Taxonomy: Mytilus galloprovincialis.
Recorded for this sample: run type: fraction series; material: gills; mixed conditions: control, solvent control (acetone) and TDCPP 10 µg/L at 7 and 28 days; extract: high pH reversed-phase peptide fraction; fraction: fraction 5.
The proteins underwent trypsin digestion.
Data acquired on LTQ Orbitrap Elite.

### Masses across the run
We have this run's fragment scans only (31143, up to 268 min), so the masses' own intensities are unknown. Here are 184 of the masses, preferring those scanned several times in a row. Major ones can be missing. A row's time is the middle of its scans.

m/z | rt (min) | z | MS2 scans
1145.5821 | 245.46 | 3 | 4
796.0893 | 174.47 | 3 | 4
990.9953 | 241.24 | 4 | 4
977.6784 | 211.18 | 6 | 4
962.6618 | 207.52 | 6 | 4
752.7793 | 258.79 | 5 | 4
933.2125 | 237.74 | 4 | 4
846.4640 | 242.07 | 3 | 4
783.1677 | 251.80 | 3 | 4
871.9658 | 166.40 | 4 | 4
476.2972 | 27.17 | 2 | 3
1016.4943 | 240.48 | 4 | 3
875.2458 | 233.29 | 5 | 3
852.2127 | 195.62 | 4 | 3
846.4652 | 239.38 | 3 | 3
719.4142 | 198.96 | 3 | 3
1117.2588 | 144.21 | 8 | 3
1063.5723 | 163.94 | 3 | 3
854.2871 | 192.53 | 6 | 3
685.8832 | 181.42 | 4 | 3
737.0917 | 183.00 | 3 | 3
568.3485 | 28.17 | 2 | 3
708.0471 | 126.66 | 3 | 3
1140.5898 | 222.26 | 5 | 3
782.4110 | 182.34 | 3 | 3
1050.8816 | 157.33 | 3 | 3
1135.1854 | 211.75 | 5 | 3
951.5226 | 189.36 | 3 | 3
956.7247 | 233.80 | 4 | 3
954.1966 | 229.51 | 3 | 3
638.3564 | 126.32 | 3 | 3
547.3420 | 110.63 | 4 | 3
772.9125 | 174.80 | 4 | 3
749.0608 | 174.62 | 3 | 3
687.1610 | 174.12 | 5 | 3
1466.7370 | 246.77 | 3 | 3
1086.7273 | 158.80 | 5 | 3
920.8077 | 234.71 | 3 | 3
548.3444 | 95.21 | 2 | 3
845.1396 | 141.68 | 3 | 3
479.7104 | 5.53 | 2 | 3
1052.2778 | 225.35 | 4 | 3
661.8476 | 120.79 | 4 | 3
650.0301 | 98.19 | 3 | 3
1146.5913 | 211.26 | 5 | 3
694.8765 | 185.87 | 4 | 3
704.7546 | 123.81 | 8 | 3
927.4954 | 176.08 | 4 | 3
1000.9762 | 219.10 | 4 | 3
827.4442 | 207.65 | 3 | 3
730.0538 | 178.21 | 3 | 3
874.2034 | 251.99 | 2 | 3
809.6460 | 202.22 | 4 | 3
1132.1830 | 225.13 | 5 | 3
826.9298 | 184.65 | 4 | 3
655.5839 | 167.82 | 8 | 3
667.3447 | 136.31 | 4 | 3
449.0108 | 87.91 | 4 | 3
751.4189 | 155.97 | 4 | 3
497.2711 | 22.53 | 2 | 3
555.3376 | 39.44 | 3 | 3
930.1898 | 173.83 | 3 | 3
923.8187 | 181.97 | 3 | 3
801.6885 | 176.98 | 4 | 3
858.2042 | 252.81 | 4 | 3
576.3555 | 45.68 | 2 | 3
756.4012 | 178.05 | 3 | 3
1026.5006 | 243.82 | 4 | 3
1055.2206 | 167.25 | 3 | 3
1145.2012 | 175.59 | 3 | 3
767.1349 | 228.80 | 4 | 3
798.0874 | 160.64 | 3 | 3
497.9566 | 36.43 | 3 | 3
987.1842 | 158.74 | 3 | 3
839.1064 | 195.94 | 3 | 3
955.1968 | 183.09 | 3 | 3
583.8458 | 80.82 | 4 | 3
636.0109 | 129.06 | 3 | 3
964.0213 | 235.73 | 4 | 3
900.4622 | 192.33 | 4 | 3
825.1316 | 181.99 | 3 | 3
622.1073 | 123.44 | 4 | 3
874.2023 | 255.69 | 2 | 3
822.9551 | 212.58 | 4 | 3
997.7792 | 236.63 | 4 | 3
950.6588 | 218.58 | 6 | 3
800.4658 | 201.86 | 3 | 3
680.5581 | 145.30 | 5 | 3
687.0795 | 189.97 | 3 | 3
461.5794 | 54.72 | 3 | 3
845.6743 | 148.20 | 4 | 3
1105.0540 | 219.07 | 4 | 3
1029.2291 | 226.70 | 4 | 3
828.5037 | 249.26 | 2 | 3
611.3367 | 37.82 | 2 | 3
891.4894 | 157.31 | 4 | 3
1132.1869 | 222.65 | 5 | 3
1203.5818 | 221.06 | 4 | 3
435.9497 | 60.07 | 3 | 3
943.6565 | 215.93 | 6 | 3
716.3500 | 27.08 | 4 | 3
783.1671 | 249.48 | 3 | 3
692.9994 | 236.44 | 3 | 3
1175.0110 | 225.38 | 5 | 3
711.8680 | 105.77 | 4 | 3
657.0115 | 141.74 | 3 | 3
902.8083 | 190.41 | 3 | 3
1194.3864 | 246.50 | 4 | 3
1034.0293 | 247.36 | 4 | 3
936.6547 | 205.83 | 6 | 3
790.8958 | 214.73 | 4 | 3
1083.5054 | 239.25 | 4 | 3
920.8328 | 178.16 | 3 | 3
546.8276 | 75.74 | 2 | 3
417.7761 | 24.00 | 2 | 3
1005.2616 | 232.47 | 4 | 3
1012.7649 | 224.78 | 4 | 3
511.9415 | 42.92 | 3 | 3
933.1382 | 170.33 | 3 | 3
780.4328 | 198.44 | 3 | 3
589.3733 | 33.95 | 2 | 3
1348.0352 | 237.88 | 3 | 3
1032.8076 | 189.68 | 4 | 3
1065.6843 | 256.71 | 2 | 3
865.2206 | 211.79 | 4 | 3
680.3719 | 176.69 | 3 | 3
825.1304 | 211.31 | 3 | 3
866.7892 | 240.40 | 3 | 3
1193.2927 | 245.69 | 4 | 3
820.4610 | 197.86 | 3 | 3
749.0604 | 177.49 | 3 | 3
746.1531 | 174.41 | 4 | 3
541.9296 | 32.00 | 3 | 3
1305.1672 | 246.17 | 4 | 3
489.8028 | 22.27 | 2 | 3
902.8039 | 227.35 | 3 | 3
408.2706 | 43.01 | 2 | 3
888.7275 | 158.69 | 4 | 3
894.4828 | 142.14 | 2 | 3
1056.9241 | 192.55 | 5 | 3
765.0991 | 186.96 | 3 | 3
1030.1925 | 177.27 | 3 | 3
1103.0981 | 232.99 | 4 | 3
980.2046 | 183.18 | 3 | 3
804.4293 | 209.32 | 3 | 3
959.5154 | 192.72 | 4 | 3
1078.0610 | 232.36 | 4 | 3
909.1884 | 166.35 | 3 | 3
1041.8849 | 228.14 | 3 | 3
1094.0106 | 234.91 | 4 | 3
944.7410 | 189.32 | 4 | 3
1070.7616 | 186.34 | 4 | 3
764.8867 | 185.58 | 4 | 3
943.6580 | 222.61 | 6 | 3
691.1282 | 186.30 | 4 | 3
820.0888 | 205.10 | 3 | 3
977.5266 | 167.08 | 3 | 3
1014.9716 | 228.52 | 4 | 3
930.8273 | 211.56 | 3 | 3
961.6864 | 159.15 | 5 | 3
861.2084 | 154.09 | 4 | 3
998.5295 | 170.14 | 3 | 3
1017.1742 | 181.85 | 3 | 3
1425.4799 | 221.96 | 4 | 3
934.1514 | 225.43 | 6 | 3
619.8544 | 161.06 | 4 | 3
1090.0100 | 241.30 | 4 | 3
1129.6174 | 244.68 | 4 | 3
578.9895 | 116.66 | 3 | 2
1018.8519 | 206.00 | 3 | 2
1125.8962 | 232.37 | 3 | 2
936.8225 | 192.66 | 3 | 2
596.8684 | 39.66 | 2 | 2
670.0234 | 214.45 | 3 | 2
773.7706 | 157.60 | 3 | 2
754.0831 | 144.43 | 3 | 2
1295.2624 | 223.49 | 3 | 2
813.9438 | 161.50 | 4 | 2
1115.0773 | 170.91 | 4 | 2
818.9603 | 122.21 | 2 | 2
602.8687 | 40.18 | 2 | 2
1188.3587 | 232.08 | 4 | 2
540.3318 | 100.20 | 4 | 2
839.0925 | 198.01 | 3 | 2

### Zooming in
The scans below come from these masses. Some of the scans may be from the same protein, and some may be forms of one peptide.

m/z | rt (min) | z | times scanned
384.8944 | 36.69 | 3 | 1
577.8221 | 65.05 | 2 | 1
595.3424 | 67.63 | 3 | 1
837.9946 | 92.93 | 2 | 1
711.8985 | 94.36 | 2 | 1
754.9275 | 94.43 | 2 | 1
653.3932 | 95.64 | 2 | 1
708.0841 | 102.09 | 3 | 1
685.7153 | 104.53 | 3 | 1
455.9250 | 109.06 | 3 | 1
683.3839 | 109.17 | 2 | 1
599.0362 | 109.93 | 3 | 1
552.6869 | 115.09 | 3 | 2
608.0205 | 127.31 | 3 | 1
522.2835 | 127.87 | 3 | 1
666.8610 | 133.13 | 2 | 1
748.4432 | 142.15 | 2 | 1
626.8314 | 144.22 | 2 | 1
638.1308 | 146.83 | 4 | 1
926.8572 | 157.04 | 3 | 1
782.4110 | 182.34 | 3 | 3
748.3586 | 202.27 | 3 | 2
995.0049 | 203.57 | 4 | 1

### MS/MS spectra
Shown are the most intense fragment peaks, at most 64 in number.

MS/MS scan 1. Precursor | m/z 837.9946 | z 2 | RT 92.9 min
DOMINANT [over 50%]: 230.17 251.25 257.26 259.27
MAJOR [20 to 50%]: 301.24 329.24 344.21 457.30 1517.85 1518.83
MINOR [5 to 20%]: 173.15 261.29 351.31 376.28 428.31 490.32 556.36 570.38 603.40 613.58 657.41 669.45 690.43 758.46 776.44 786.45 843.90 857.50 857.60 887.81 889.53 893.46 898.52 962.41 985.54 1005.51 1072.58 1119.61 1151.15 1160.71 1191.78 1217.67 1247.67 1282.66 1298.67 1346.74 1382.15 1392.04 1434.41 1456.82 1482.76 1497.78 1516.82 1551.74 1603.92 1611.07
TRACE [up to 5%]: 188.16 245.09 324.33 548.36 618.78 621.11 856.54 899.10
Proposed sequence: [+229.1629]-VVQTEAQSLNK[+229.1629] 99%
Annotated peaks:
| m/z | ion |
|---|---|
| 230.17 | intact tag |
| 301.24 | a1 |
| 329.24 | b1 |
| 376.28 | y1 |
| 428.31 | b2 |
| 490.32 | y2 |
| 556.36 | b3 |
| 603.40 | y3 |
| 657.41 | b4 |
| 690.43 | y4 |
| 758.46 | a5 |
| 786.45 | b5 |
| 857.50 | b6 |
| 889.53 | y6 |
| 985.54 | b7 |
| 1072.58 | b8 |
| 1119.61 | y8 |
| 1247.67 | y9 |
| 1346.74 | y10 |

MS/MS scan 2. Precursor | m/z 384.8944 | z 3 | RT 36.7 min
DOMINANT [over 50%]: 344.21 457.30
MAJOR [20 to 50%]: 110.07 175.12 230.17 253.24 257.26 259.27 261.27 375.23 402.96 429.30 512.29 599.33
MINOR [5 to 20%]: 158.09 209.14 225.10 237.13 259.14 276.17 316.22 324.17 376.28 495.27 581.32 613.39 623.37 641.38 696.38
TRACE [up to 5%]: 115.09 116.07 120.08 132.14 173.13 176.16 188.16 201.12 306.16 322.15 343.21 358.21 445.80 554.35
Proposed sequence: [+229.1629]-NLPSHVTR 99%
Annotated peaks:
| m/z | ion |
|---|---|
| 158.09 | y1-NH3 |
| 173.13 | internal VT-CO |
| 175.12 | y1 |
| 201.12 | internal VT |
| 209.14 | internal HV-CO |
| 225.10 | internal SH |
| 230.17 | intact tag |
| 237.13 | internal HV |
| 259.14 | y2-NH3 |
| 276.17 | y2 |
| 306.16 | internal SHV-H2O |
| 316.22 | a1 |
| 322.15 | internal PSH |
| 324.17 | internal SHV |
| 344.21 | b1 |
| 358.21 | y3-NH3 |
| 375.23 | y3 |
| 429.30 | a2 |
| 457.30 | b2 |
| 495.27 | y4-NH3 |
| 512.29 | y4 |
| 554.35 | b3 |
| 581.32 | y5-H2O |
| 599.33 | y5 |
| 613.39 | a4 |
| 623.37 | b4-H2O |
| 641.38 | b4 |
| 696.38 | y6 |

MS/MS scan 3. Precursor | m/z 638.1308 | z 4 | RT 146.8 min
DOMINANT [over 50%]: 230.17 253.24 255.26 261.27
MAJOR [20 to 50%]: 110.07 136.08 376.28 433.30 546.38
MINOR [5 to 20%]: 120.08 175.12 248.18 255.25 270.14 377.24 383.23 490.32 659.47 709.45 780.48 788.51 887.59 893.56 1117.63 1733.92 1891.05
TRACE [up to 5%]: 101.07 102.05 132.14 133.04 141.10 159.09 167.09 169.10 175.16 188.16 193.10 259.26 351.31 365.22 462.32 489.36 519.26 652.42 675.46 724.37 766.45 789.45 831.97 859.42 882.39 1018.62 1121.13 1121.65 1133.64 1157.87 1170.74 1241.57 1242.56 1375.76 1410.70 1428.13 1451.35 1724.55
Proposed sequence: [+229.1629]-EK[+229.1629]LDK[+229.1629]DDMVELLGK[+229.1629] 99%
Annotated peaks:
| m/z | ion |
|---|---|
| 102.05 | imm E |
| 230.17 | intact tag |
| 376.28 | y1 |
| 433.30 | y2 |
| 546.38 | y3 |
| 659.47 | y4 |
| 766.45 | b7²⁺ |
| 788.51 | y5 |
| 831.97 | b8²⁺ |
| 1018.62 | y7 |
| 1133.64 | y8 |
| 1891.05 | b10 |

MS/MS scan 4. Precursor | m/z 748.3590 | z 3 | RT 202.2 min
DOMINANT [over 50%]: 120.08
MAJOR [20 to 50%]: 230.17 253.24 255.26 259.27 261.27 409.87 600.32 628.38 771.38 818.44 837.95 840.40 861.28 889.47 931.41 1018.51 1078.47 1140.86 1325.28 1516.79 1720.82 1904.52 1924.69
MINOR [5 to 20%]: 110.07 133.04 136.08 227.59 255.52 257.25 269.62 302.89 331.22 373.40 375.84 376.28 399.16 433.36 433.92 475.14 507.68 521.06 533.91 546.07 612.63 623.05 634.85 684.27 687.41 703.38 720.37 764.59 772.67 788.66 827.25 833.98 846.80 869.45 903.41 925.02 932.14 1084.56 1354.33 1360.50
Proposed sequence: [+229.1629]-TPGN[+0.9840]GNC[+57.0215]FFEAISSQLDR 85%
Annotated peaks:
| m/z | ion |
|---|---|
| 120.08 | imm F |
| 133.04 | imm C(cam) |
| 230.17 | intact tag |
| 331.22 | b1 |
| 600.32 | b4 |
| 771.38 | b6 |
| 818.44 | y7 |
| 889.47 | y8 |
| 931.41 | b7 |
| 1018.51 | y9 |
| 1078.47 | b8 |

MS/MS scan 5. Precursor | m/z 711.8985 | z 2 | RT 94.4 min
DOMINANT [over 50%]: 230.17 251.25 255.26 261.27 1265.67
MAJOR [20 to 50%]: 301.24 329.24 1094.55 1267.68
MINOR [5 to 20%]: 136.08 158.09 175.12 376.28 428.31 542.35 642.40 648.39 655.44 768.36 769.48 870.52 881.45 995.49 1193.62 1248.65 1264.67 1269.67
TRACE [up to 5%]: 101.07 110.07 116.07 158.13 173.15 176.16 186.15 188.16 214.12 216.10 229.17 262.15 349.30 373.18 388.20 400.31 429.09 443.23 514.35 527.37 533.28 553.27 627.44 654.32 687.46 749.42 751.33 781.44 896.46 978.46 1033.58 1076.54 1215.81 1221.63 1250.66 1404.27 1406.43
Proposed sequence: [+229.1629]-VVNLNTYQSR 99%
Annotated peaks:
| m/z | ion |
|---|---|
| 101.07 | imm Q |
| 136.08 | imm Y |
| 158.09 | y1-NH3 |
| 175.12 | y1 |
| 230.17 | intact tag |
| 262.15 | y2 |
| 301.24 | a1 |
| 329.24 | b1 |
| 373.18 | y3-NH3 |
| 400.31 | a2 |
| 428.31 | b2 |
| 443.23 | internal NLNT |
| 514.35 | a3 |
| 542.35 | b3 |
| 553.27 | y4 |
| 627.44 | a4 |
| 654.32 | y5 |
| 655.44 | b4 |
| 751.33 | y6-NH3 |
| 768.36 | y6 |
| 769.48 | b5 |
| 870.52 | b6 |
| 881.45 | y7 |
| 978.46 | y8-NH3 |
| 995.49 | y8 |
| 1033.58 | b7 |
| 1076.54 | y9-H2O |
| 1094.55 | y9 |
Probably co-isolated: [+229.1629]-VVVDYNQK[+229.1629] (2+, m/z 711.92): y1 376.28, b3 527.37, b4 642.40, y4 781.44, y5 896.46

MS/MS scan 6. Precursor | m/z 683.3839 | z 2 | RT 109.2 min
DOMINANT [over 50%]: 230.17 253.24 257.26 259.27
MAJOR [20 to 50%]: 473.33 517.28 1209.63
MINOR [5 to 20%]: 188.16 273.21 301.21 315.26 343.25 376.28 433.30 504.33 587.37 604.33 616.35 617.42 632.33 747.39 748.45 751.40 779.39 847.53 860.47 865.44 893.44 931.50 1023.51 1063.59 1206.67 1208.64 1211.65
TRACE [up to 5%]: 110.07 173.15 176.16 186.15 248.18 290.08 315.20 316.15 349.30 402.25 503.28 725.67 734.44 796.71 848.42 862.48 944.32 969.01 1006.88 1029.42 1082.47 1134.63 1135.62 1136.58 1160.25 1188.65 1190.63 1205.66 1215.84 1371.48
Proposed sequence: [+229.1629]-LC[+57.0215]EFNPK[+229.1629] 99%
Annotated peaks:
| m/z | ion |
|---|---|
| 230.17 | intact tag |
| 315.26 | a1 |
| 343.25 | b1 |
| 376.28 | y1 |
| 473.33 | y2 |
| 503.28 | b2 |
| 587.37 | y3 |
| 604.33 | a3 |
| 632.33 | b3 |
| 734.44 | y4 |
| 751.40 | a4 |
| 779.39 | b4 |
| 865.44 | a5 |
| 893.44 | b5 |
| 1023.51 | y6 |
Probably co-isolated: [+229.1629]-ATDVMLAGK[+229.1629] (2+, m/z 682.40): b2 402.25, y2 433.30, y3 504.33, b3 517.28, b4 616.35, y4 617.42, b5 747.39, y5 748.45, y6 847.53, b6 860.47

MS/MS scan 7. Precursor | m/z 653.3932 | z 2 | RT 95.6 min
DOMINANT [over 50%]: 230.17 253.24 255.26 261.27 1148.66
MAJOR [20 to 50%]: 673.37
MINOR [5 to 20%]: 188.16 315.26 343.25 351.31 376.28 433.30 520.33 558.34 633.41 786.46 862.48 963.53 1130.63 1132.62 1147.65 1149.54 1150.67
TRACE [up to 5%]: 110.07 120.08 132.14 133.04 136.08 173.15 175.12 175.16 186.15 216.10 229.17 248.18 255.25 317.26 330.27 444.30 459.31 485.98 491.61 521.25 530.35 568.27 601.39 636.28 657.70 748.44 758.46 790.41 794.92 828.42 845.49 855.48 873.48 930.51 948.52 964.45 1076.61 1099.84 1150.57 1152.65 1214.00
Proposed sequence: [+229.1629]-LTNDLSGK[+229.1629] 99%
Annotated peaks:
| m/z | ion |
|---|---|
| 230.17 | intact tag |
| 315.26 | a1 |
| 343.25 | b1 |
| 376.28 | y1 |
| 433.30 | y2 |
| 444.30 | b2 |
| 520.33 | y3 |
| 530.35 | a3 |
| 558.34 | b3 |
| 633.41 | y4 |
| 673.37 | b4 |
| 748.44 | y5 |
| 758.46 | a5 |
| 786.46 | b5 |
| 845.49 | a6 |
| 855.48 | b6-H2O |
| 862.48 | y6 |
| 873.48 | b6 |
| 930.51 | b7 |
| 963.53 | y7 |

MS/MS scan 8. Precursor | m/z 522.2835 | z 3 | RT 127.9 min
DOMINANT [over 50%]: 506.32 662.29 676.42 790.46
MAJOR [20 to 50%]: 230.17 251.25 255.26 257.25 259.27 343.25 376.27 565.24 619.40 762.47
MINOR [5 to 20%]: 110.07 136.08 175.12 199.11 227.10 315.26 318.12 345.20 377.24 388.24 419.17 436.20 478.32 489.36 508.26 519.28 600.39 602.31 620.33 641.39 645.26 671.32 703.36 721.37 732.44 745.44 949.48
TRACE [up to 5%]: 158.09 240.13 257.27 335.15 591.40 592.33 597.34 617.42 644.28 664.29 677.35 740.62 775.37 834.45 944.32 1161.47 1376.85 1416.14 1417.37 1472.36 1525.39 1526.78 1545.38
Proposed sequence: [+229.1629]-IYIGNLPETC[+57.0215]R 99%
Annotated peaks:
| m/z | ion |
|---|---|
| 136.08 | imm Y |
| 158.09 | y1-NH3 |
| 175.12 | y1 |
| 199.11 | internal PE-CO |
| 227.10 | internal PE |
| 230.17 | intact tag |
| 315.26 | a1 |
| 318.12 | y2-NH3 |
| 335.15 | y2 |
| 343.25 | b1 |
| 419.17 | y3-NH3 |
| 436.20 | y3 |
| 478.32 | a2 |
| 506.32 | b2 |
| 565.24 | y4 |
| 591.40 | a3 |
| 619.40 | b3 |
| 644.28 | y5-H2O |
| 645.26 | y5-NH3 |
| 662.29 | y5 |
| 676.42 | b4 |
| 762.47 | a5 |
| 775.37 | y6 |
| 790.46 | b5 |

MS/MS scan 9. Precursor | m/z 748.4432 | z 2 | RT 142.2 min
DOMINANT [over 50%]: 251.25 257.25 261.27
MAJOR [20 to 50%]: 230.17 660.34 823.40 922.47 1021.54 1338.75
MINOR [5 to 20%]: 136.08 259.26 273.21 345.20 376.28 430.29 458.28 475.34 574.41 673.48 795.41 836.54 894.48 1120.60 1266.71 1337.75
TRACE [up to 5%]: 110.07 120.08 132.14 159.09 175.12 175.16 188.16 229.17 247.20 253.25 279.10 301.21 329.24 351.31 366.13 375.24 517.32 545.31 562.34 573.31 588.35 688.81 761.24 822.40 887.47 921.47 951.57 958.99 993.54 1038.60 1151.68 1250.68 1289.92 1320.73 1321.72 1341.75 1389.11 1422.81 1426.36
Proposed sequence: [+229.1629]-DLSDYVVVK[+229.1629] 99%
Annotated peaks:
| m/z | ion |
|---|---|
| 136.08 | imm Y |
| 230.17 | intact tag |
| 279.10 | internal DY |
| 345.20 | b1 |
| 366.13 | internal SDY |
| 376.28 | y1 |
| 430.29 | a2 |
| 458.28 | b2 |
| 475.34 | y2 |
| 517.32 | a3 |
| 545.31 | b3 |
| 574.41 | y3 |
| 660.34 | b4 |
| 673.48 | y4 |
| 795.41 | a5 |
| 823.40 | b5 |
| 836.54 | y5 |
| 922.47 | b6 |
| 951.57 | y6 |
| 993.54 | a7 |
| 1021.54 | b7 |
| 1038.60 | y7 |
| 1120.60 | b8 |
| 1151.68 | y8 |

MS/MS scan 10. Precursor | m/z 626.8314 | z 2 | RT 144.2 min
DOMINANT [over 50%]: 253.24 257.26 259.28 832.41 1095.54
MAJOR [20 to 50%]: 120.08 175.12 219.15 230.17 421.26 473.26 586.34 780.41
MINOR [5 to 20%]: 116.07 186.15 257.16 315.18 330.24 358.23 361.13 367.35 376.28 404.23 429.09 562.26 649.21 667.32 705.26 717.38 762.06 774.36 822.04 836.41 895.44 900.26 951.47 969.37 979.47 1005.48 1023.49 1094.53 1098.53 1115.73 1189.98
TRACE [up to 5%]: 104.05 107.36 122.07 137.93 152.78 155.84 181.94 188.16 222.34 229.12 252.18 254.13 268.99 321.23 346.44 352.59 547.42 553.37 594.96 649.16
Proposed sequence: [+229.1629]-QDLMDFVR 99%
Annotated peaks:
| m/z | ion |
|---|---|
| 104.05 | imm M |
| 120.08 | imm F |
| 175.12 | y1 |
| 230.17 | intact tag |
| 257.16 | y2-NH3 |
| 330.24 | a1 |
| 358.23 | b1 |
| 404.23 | y3-NH3 |
| 421.26 | y3 |
| 473.26 | b2 |
| 586.34 | b3 |
| 667.32 | y5 |
| 717.38 | b4 |
| 780.41 | y6 |
| 832.41 | b5 |
| 895.44 | y7 |
| 979.47 | b6 |

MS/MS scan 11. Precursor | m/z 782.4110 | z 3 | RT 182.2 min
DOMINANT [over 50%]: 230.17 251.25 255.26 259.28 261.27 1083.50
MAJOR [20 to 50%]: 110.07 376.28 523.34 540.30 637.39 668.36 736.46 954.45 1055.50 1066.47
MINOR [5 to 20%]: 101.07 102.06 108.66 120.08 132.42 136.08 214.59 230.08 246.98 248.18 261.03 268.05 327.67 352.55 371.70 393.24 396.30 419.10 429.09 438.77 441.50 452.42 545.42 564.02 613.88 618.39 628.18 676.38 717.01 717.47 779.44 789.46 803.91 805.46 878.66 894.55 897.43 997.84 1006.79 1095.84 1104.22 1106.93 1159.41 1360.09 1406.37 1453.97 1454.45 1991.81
Proposed sequence: [+229.1629]-YFQDNGELADNLVNFK[+229.1629] 99%
Annotated peaks:
| m/z | ion |
|---|---|
| 101.07 | imm Q |
| 102.06 | imm E |
| 120.08 | imm F |
| 136.08 | imm Y |
| 230.17 | intact tag |
| 376.28 | y1 |
| 393.24 | b1 |
| 523.34 | y2 |
| 540.30 | b2 |
| 637.39 | y3 |
| 668.36 | b3 |
| 736.46 | y4 |
| 897.43 | b5 |
| 954.45 | b6 |
| 1055.50 | a7 |
| 1066.47 | b7-NH3 |
| 1083.50 | b7 |

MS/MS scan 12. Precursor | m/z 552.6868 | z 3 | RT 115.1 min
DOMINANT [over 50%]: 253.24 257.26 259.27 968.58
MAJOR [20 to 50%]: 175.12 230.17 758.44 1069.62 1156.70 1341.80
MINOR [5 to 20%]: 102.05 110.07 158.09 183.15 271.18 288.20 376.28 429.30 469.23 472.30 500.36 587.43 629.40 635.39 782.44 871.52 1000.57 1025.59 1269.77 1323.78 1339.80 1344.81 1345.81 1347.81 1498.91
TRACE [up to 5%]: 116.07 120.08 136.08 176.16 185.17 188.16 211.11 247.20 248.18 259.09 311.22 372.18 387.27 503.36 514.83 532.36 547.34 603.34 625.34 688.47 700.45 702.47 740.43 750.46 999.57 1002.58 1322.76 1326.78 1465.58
Proposed sequence: [+229.1629]-K[+229.1629]TPIEEIVIR 99%
Annotated peaks:
| m/z | ion |
|---|---|
| 102.05 | imm E |
| 158.09 | y1-NH3 |
| 175.12 | y1 |
| 230.17 | intact tag |
| 271.18 | y2-NH3 |
| 288.20 | y2 |
| 372.18 | internal IEE |
| 387.27 | y3 |
| 469.23 | internal PIEE |
| 500.36 | y4 |
| 587.43 | b1 |
| 629.40 | y5 |
| 635.39 | b7²⁺ |
| 688.47 | b2 |
| 740.43 | y6-H2O |
| 758.44 | y6 |
| 871.52 | y7 |
| 968.58 | y8 |
| 1069.62 | y9 |
| 1156.70 | b6 |
| 1269.77 | b7 |

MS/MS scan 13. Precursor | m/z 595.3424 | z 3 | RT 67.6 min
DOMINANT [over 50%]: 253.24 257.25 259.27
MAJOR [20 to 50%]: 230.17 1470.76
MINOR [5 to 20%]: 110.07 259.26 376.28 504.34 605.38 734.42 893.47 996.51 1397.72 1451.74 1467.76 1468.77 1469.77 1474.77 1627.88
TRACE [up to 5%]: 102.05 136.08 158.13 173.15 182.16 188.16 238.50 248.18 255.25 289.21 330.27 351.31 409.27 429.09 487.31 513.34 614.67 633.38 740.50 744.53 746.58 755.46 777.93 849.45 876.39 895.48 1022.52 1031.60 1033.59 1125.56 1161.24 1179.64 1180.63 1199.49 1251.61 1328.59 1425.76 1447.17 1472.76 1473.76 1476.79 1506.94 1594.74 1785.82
Proposed sequence: [+229.1629]-SNK[+229.1629]FDETQK[+229.1629] 90%
Annotated peaks:
| m/z | ion |
|---|---|
| 102.05 | imm E |
| 230.17 | intact tag |
| 289.21 | a1 |
| 376.28 | y1 |
| 487.31 | y2-NH3 |
| 504.34 | y2 |
| 605.38 | y3 |
| 734.42 | y4 |
| 849.45 | y5 |
| 996.51 | y6 |
| 1179.64 | b6 |

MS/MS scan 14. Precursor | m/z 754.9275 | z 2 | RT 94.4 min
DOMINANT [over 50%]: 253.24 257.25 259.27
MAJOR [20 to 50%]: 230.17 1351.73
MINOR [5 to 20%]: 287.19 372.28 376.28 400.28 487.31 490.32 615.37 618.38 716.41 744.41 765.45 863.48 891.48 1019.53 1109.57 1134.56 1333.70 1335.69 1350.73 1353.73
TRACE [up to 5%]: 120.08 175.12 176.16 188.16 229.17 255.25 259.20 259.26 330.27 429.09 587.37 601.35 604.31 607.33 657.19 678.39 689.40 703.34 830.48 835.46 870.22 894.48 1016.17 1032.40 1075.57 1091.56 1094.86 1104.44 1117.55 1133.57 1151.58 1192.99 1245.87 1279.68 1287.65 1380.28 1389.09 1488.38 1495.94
Proposed sequence: [+229.1629]-GLSQEFQNK[+229.1629] 99%
Annotated peaks:
| m/z | ion |
|---|---|
| 120.08 | imm F |
| 230.17 | intact tag |
| 259.20 | a1 |
| 287.19 | b1 |
| 372.28 | a2 |
| 376.28 | y1 |
| 400.28 | b2 |
| 487.31 | b3 |
| 490.32 | y2 |
| 587.37 | a4 |
| 601.35 | y3-NH3 |
| 615.37 | b4 |
| 618.38 | y3 |
| 716.41 | a5 |
| 744.41 | b5 |
| 765.45 | y4 |
| 863.48 | a6 |
| 891.48 | b6 |
| 894.48 | y5 |
| 1019.53 | b7 |
| 1091.56 | y7-H2O |
| 1109.57 | y7 |
| 1133.57 | b8 |

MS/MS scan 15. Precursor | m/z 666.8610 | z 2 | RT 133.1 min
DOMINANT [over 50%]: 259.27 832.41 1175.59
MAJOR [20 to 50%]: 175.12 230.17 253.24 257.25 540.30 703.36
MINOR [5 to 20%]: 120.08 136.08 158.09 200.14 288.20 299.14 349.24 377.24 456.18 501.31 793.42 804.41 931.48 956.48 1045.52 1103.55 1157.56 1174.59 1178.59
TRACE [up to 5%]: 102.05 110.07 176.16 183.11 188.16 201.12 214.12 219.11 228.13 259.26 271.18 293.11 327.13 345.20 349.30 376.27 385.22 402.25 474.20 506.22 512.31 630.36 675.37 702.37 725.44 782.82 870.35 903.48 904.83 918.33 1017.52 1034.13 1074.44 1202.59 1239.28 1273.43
Proposed sequence: [+229.1629]-FYYEVNIR 99%
Annotated peaks:
| m/z | ion |
|---|---|
| 102.05 | imm E |
| 120.08 | imm F |
| 136.08 | imm Y |
| 158.09 | y1-NH3 |
| 175.12 | y1 |
| 230.17 | intact tag |
| 271.18 | y2-NH3 |
| 288.20 | y2 |
| 349.24 | a1 |
| 377.24 | b1 |
| 385.22 | y3-NH3 |
| 402.25 | y3 |
| 456.18 | internal YYE |
| 501.31 | y4 |
| 506.22 | internal YEVN |
| 512.31 | a2 |
| 540.30 | b2 |
| 630.36 | y5 |
| 675.37 | a3 |
| 703.36 | b3 |
| 793.42 | y6 |
| 804.41 | a4 |
| 832.41 | b4 |
| 903.48 | a5 |
| 931.48 | b5 |
| 956.48 | y7 |
| 1017.52 | a6 |
| 1045.52 | b6 |

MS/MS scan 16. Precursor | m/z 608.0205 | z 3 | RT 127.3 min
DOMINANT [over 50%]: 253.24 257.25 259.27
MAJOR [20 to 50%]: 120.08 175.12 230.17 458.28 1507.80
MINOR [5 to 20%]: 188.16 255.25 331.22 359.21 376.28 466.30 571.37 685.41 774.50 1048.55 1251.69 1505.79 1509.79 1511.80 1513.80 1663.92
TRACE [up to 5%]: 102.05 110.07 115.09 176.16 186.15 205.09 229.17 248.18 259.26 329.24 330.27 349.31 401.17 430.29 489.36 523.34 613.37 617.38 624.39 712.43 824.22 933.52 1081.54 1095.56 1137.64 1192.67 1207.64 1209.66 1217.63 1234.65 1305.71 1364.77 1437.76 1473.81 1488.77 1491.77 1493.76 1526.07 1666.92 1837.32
Proposed sequence: [+229.1629]-EVINFTDK[+229.1629]LER 99%
Annotated peaks:
| m/z | ion |
|---|---|
| 102.05 | imm E |
| 120.08 | imm F |
| 175.12 | y1 |
| 230.17 | intact tag |
| 331.22 | a1 |
| 359.21 | b1 |
| 430.29 | a2 |
| 458.28 | b2 |
| 571.37 | b3 |
| 685.41 | b4 |
| 774.50 | y4 |
| 933.52 | b6 |
| 1048.55 | b7 |
| 1137.64 | y7 |
| 1234.65 | y8-NH3 |
| 1251.69 | y8 |
| 1364.77 | y9 |

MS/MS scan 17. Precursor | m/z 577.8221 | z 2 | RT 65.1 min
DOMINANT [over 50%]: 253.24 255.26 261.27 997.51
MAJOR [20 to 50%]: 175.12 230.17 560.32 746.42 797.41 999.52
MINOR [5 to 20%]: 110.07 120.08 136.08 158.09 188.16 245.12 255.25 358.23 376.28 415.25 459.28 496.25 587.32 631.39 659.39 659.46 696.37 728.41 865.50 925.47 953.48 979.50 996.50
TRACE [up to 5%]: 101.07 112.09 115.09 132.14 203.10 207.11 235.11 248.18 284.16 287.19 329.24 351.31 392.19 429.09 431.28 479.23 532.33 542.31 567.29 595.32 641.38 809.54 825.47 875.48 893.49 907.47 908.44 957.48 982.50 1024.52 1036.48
Proposed sequence: [+229.1629]-QTTVSFSR 99%
Annotated peaks:
| m/z | ion |
|---|---|
| 101.07 | imm Q |
| 112.09 | imm R-NH3 |
| 120.08 | imm F |
| 158.09 | y1-NH3 |
| 175.12 | y1 |
| 230.17 | intact tag |
| 245.12 | y2-NH3 |
| 358.23 | b1 |
| 392.19 | y3-NH3 |
| 431.28 | a2 |
| 459.28 | b2 |
| 479.23 | y4-NH3 |
| 496.25 | y4 |
| 532.33 | a3 |
| 542.31 | b3-H2O |
| 560.32 | b3 |
| 595.32 | y5 |
| 631.39 | a4 |
| 641.38 | b4-H2O |
| 659.39 | b4 |
| 696.37 | y6 |
| 728.41 | b5-H2O |
| 746.42 | b5 |
| 797.41 | y7 |
| 865.50 | a6 |
| 875.48 | b6-H2O |
| 893.49 | b6 |

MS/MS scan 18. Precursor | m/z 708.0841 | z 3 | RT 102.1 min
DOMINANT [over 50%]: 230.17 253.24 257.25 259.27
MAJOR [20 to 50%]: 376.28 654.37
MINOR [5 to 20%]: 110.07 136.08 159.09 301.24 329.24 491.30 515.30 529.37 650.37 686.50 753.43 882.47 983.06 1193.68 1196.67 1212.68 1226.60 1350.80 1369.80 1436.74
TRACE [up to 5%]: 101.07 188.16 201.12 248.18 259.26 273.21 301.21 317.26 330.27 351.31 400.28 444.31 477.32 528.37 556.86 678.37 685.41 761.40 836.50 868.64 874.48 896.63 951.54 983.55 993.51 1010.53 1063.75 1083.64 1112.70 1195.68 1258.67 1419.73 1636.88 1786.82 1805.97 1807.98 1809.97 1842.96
Proposed sequence: [+229.1629]-VK[+229.1629]PLSEQEVYDK[+229.1629] 99%
Annotated peaks:
| m/z | ion |
|---|---|
| 101.07 | imm Q |
| 136.08 | imm Y |
| 230.17 | intact tag |
| 301.24 | a1 |
| 329.24 | b1 |
| 376.28 | y1 |
| 491.30 | y2 |
| 556.86 | b6²⁺ |
| 654.37 | y3 |
| 685.41 | b8²⁺ |
| 686.50 | b2 |
| 753.43 | y4 |
| 868.64 | a4 |
| 882.47 | y5 |
| 896.63 | b4 |
| 993.51 | y6-NH3 |
| 1010.53 | y6 |
| 1112.70 | b6 |
| 1226.60 | y8 |
| 1369.80 | b8 |
| 1419.73 | y10-NH3 |
| 1436.74 | y10 |

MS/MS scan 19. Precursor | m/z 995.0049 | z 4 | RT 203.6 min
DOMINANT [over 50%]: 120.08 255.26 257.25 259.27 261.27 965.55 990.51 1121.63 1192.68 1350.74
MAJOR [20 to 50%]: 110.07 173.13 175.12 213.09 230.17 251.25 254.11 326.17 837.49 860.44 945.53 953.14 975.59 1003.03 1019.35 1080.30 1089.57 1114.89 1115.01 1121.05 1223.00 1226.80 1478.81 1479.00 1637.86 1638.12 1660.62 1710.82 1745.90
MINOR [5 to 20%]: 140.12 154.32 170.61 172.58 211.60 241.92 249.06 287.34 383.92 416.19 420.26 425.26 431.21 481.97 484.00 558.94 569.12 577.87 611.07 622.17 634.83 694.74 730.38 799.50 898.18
Proposed sequence: [+42.0106]-TSISTTFGQTLDPFK[+229.1629]DASVDEDGTAGVQEGLIHIR 60%
Annotated peaks:
| m/z | ion |
|---|---|
| 110.07 | imm H |
| 120.08 | imm F |
| 175.12 | y1 |
| 213.09 | b2-H2O |
| 230.17 | intact tag |
| 326.17 | b3-H2O |
| 425.26 | y3 |
| 431.21 | b4 |
| 837.49 | y7 |
| 965.55 | y8 |
| 990.51 | precursor-H2O⁴⁺ |
| 1121.63 | y10 |
| 1192.68 | y11 |
| 1350.74 | y13 |

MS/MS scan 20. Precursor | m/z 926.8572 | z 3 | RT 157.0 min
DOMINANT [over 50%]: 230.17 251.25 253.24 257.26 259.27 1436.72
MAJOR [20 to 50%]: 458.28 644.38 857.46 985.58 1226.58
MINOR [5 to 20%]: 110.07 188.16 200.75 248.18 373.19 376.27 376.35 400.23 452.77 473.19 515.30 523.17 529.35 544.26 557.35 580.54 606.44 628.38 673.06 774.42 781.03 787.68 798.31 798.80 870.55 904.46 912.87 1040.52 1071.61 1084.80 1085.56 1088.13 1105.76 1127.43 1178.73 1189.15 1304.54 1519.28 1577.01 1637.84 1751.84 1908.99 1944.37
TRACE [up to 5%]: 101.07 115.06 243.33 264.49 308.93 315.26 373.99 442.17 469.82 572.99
Proposed sequence: [+229.1629]-LDVSILDK[+229.1629]PLGEHEFQVQPR 99%
Annotated peaks:
| m/z | ion |
|---|---|
| 101.07 | imm Q |
| 110.07 | imm H |
| 230.17 | intact tag |
| 315.26 | a1 |
| 400.23 | y3 |
| 458.28 | b2 |
| 529.35 | a3 |
| 557.35 | b3 |
| 644.38 | b4 |
| 774.42 | y6 |
| 870.55 | b6 |
| 985.58 | b7 |
| 1040.52 | y8 |
| 1226.58 | y10 |
| 1436.72 | y12 |
| 1908.99 | y14 |

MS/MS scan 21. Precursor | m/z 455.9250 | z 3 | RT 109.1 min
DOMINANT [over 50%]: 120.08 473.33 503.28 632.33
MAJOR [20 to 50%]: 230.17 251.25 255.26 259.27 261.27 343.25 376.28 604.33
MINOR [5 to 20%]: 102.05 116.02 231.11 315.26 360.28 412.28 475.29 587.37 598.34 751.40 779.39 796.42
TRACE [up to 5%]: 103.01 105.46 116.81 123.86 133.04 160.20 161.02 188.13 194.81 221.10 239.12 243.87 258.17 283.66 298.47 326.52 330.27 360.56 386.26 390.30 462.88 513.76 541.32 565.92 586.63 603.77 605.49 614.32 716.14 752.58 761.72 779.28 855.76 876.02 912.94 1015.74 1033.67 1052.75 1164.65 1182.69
The same neutral mass as scan 6, in a different charge state and at about the same time. Recurring here: that scan's b1, b2, b3, b4, y1, y2 and y3.
Proposed sequence: [+229.1629]-LC[+57.0215]EFNPK[+229.1629] 99%
Annotated peaks:
| m/z | ion |
|---|---|
| 102.05 | imm E |
| 120.08 | imm F |
| 133.04 | imm C(cam) |
| 230.17 | intact tag |
| 315.26 | a1 |
| 343.25 | b1 |
| 376.28 | y1 |
| 473.33 | y2 |
| 475.29 | a2 |
| 503.28 | b2 |
| 587.37 | y3 |
| 604.33 | a3 |
| 614.32 | b3-H2O |
| 632.33 | b3 |
| 751.40 | a4 |
| 779.39 | b4 |

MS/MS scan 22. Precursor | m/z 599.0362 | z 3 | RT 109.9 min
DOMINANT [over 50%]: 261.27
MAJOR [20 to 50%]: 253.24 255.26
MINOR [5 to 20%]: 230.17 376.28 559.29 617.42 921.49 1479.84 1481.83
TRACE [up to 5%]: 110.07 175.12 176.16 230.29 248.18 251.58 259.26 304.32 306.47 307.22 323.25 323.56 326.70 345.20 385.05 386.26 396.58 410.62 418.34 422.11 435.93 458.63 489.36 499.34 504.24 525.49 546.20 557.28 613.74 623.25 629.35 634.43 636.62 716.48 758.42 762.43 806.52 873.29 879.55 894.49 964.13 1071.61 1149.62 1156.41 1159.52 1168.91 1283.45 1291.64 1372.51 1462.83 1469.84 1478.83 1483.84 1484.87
Proposed sequence: [+229.1629]-DVDK[+229.1629]YVQIK[+229.1629] 90%
Annotated peaks:
| m/z | ion |
|---|---|
| 230.17 | intact tag |
| 345.20 | b1 |
| 376.28 | y1 |
| 489.36 | y2 |
| 559.29 | b3 |
| 617.42 | y3 |
| 716.48 | y4 |
| 879.55 | y5 |

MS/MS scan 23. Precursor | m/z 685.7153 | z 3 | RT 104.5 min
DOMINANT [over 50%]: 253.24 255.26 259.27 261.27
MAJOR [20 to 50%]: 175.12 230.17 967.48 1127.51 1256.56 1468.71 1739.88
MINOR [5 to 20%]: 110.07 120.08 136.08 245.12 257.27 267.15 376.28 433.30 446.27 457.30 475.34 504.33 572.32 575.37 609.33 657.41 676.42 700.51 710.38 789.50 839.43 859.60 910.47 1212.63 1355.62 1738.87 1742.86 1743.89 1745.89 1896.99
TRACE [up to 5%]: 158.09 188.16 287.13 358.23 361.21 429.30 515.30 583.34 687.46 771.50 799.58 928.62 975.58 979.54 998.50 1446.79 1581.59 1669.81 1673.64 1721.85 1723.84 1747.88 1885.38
Proposed sequence: [+229.1629]-K[+229.1629]LVEC[+57.0215]GAETYALSR 99%
Annotated peaks:
| m/z | ion |
|---|---|
| 136.08 | imm Y |
| 158.09 | y1-NH3 |
| 175.12 | y1 |
| 230.17 | intact tag |
| 245.12 | y2-NH3 |
| 446.27 | y4 |
| 609.33 | y5 |
| 700.51 | b2 |
| 710.38 | y6 |
| 799.58 | b3 |
| 839.43 | y7 |
| 910.47 | y8 |
| 928.62 | b4 |
| 967.48 | y9 |
| 1127.51 | y10 |
| 1256.56 | y11 |
| 1355.62 | y12 |
| 1446.79 | b9 |
| 1468.71 | y13 |

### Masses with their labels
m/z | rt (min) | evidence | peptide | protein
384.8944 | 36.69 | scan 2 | [+229.1629]-NLPSHVTR | Insulin-like growth factor 2 mRNA-binding protein 1 (A0A8B6DGX5)
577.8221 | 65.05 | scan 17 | [+229.1629]-QTTVSFSR | Dynein axonemal intermediate chain 4 (A0A8B6H5P5)
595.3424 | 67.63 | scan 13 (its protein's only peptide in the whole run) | [+229.1629]-SNK[+229.1629]FDETQK[+229.1629] | Uncharacterized protein (A0A8B6E769) (rests on one peptide)
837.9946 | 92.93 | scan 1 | [+229.1629]-VVQTEAQSLNK[+229.1629] | Insulin-like growth factor 2 mRNA-binding protein 1 (A0A8B6DGX5)
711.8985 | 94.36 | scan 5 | [+229.1629]-VVNLNTYQSR | Dynein axonemal intermediate chain 4 (A0A8B6H5P5)
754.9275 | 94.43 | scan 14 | [+229.1629]-GLSQEFQNK[+229.1629] | Uncharacterized protein (A0A8B6ENC1)
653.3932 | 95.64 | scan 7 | [+229.1629]-LTNDLSGK[+229.1629] | Metabotropic glutamate receptor 2/3 (A0A8B6FUF6)
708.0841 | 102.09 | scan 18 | [+229.1629]-VK[+229.1629]PLSEQEVYDK[+229.1629] | UBC core domain-containing protein (A0A8B6EK71)
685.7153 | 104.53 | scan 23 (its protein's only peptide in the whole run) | [+229.1629]-K[+229.1629]LVEC[+57.0215]GAETYALSR | L-xylulose reductase (A0A8B6G2E5) (rests on one peptide)
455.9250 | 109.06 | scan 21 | [+229.1629]-LC[+57.0215]EFNPK[+229.1629] | Clathrin light chain (A0A8B6DB95)
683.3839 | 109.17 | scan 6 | [+229.1629]-LC[+57.0215]EFNPK[+229.1629] | Clathrin light chain (A0A8B6DB95)
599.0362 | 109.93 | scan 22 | [+229.1629]-DVDK[+229.1629]YVQIK[+229.1629] | Uncharacterized protein (A0A8B6ENC1)
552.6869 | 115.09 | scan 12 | [+229.1629]-K[+229.1629]TPIEEIVIR | UBC core domain-containing protein (A0A8B6EK71)
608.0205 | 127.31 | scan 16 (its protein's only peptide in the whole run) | [+229.1629]-EVINFTDK[+229.1629]LER | TIR domain-containing protein (A0A8B6H6R1) (rests on one peptide)
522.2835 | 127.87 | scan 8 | [+229.1629]-IYIGNLPETC[+57.0215]R | RNA-binding protein 4 (A0A8B6F942)
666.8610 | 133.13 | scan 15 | [+229.1629]-FYYEVNIR | Uncharacterized protein (A0A8B6ENC1)
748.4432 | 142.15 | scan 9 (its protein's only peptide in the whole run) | [+229.1629]-DLSDYVVVK[+229.1629] | Tripartite motif-containing protein 2/3 (A0A8B6E6E7) (rests on one peptide)
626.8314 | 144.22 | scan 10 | [+229.1629]-QDLMDFVR | Uncharacterized protein (A0A8B6ENC1)
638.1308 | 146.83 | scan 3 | [+229.1629]-EK[+229.1629]LDK[+229.1629]DDMVELLGK[+229.1629] | AFG3 family protein (A0A8B6DJM9)
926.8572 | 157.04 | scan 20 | [+229.1629]-LDVSILDK[+229.1629]PLGEHEFQVQPR | Uncharacterized protein (A0A8B6ENC1)
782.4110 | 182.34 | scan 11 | [+229.1629]-YFQDNGELADNLVNFK[+229.1629] | Metabotropic glutamate receptor 2/3 (A0A8B6FUF6)
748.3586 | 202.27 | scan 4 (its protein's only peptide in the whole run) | [+229.1629]-TPGN[+0.9840]GNC[+57.0215]FFEAISSQLDR | OTU domain-containing protein (A0A8B6EVV0) (rests on one peptide)
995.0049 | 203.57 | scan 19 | [+42.0106]-TSISTTFGQTLDPFK[+229.1629]DASVDEDGTAGVQEGLIHIR (uncertain) | Translation initiation factor 1 (A0A8B6D593), if the peptide is right

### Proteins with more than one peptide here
- Scans 1 and 2: 2 peptides of Insulin-like growth factor 2 mRNA-binding protein 1 (MGAL_10B074132, A0A8B6DGX5). These scans cover residues 107-114 and 264-274 of its 622 residues.
- Scans 5 and 17: 2 peptides of Dynein axonemal intermediate chain 4 (MGAL_10B011448, A0A8B6H5P5). These scans cover residues 384-393 and 742-749 of its 756 residues.
- Scans 7 and 11: 2 peptides of Metabotropic glutamate receptor 2/3 (MGAL_10B023815, A0A8B6FUF6). These scans cover residues 438-453 and 921-928 of its 1044 residues.
- Scans 10, 14, 15, 20 and 22: 5 peptides of Uncharacterized protein (MGAL_10B009204, A0A8B6ENC1). These scans cover residues 86-93, 274-282, 354-362, 453-472 and 547-554 of its 691 residues.
- Scans 12 and 18: 2 peptides of UBC core domain-containing protein (MGAL_10B037495, A0A8B6EK71). These scans cover residues 308-317 and 515-526 of its 703 residues.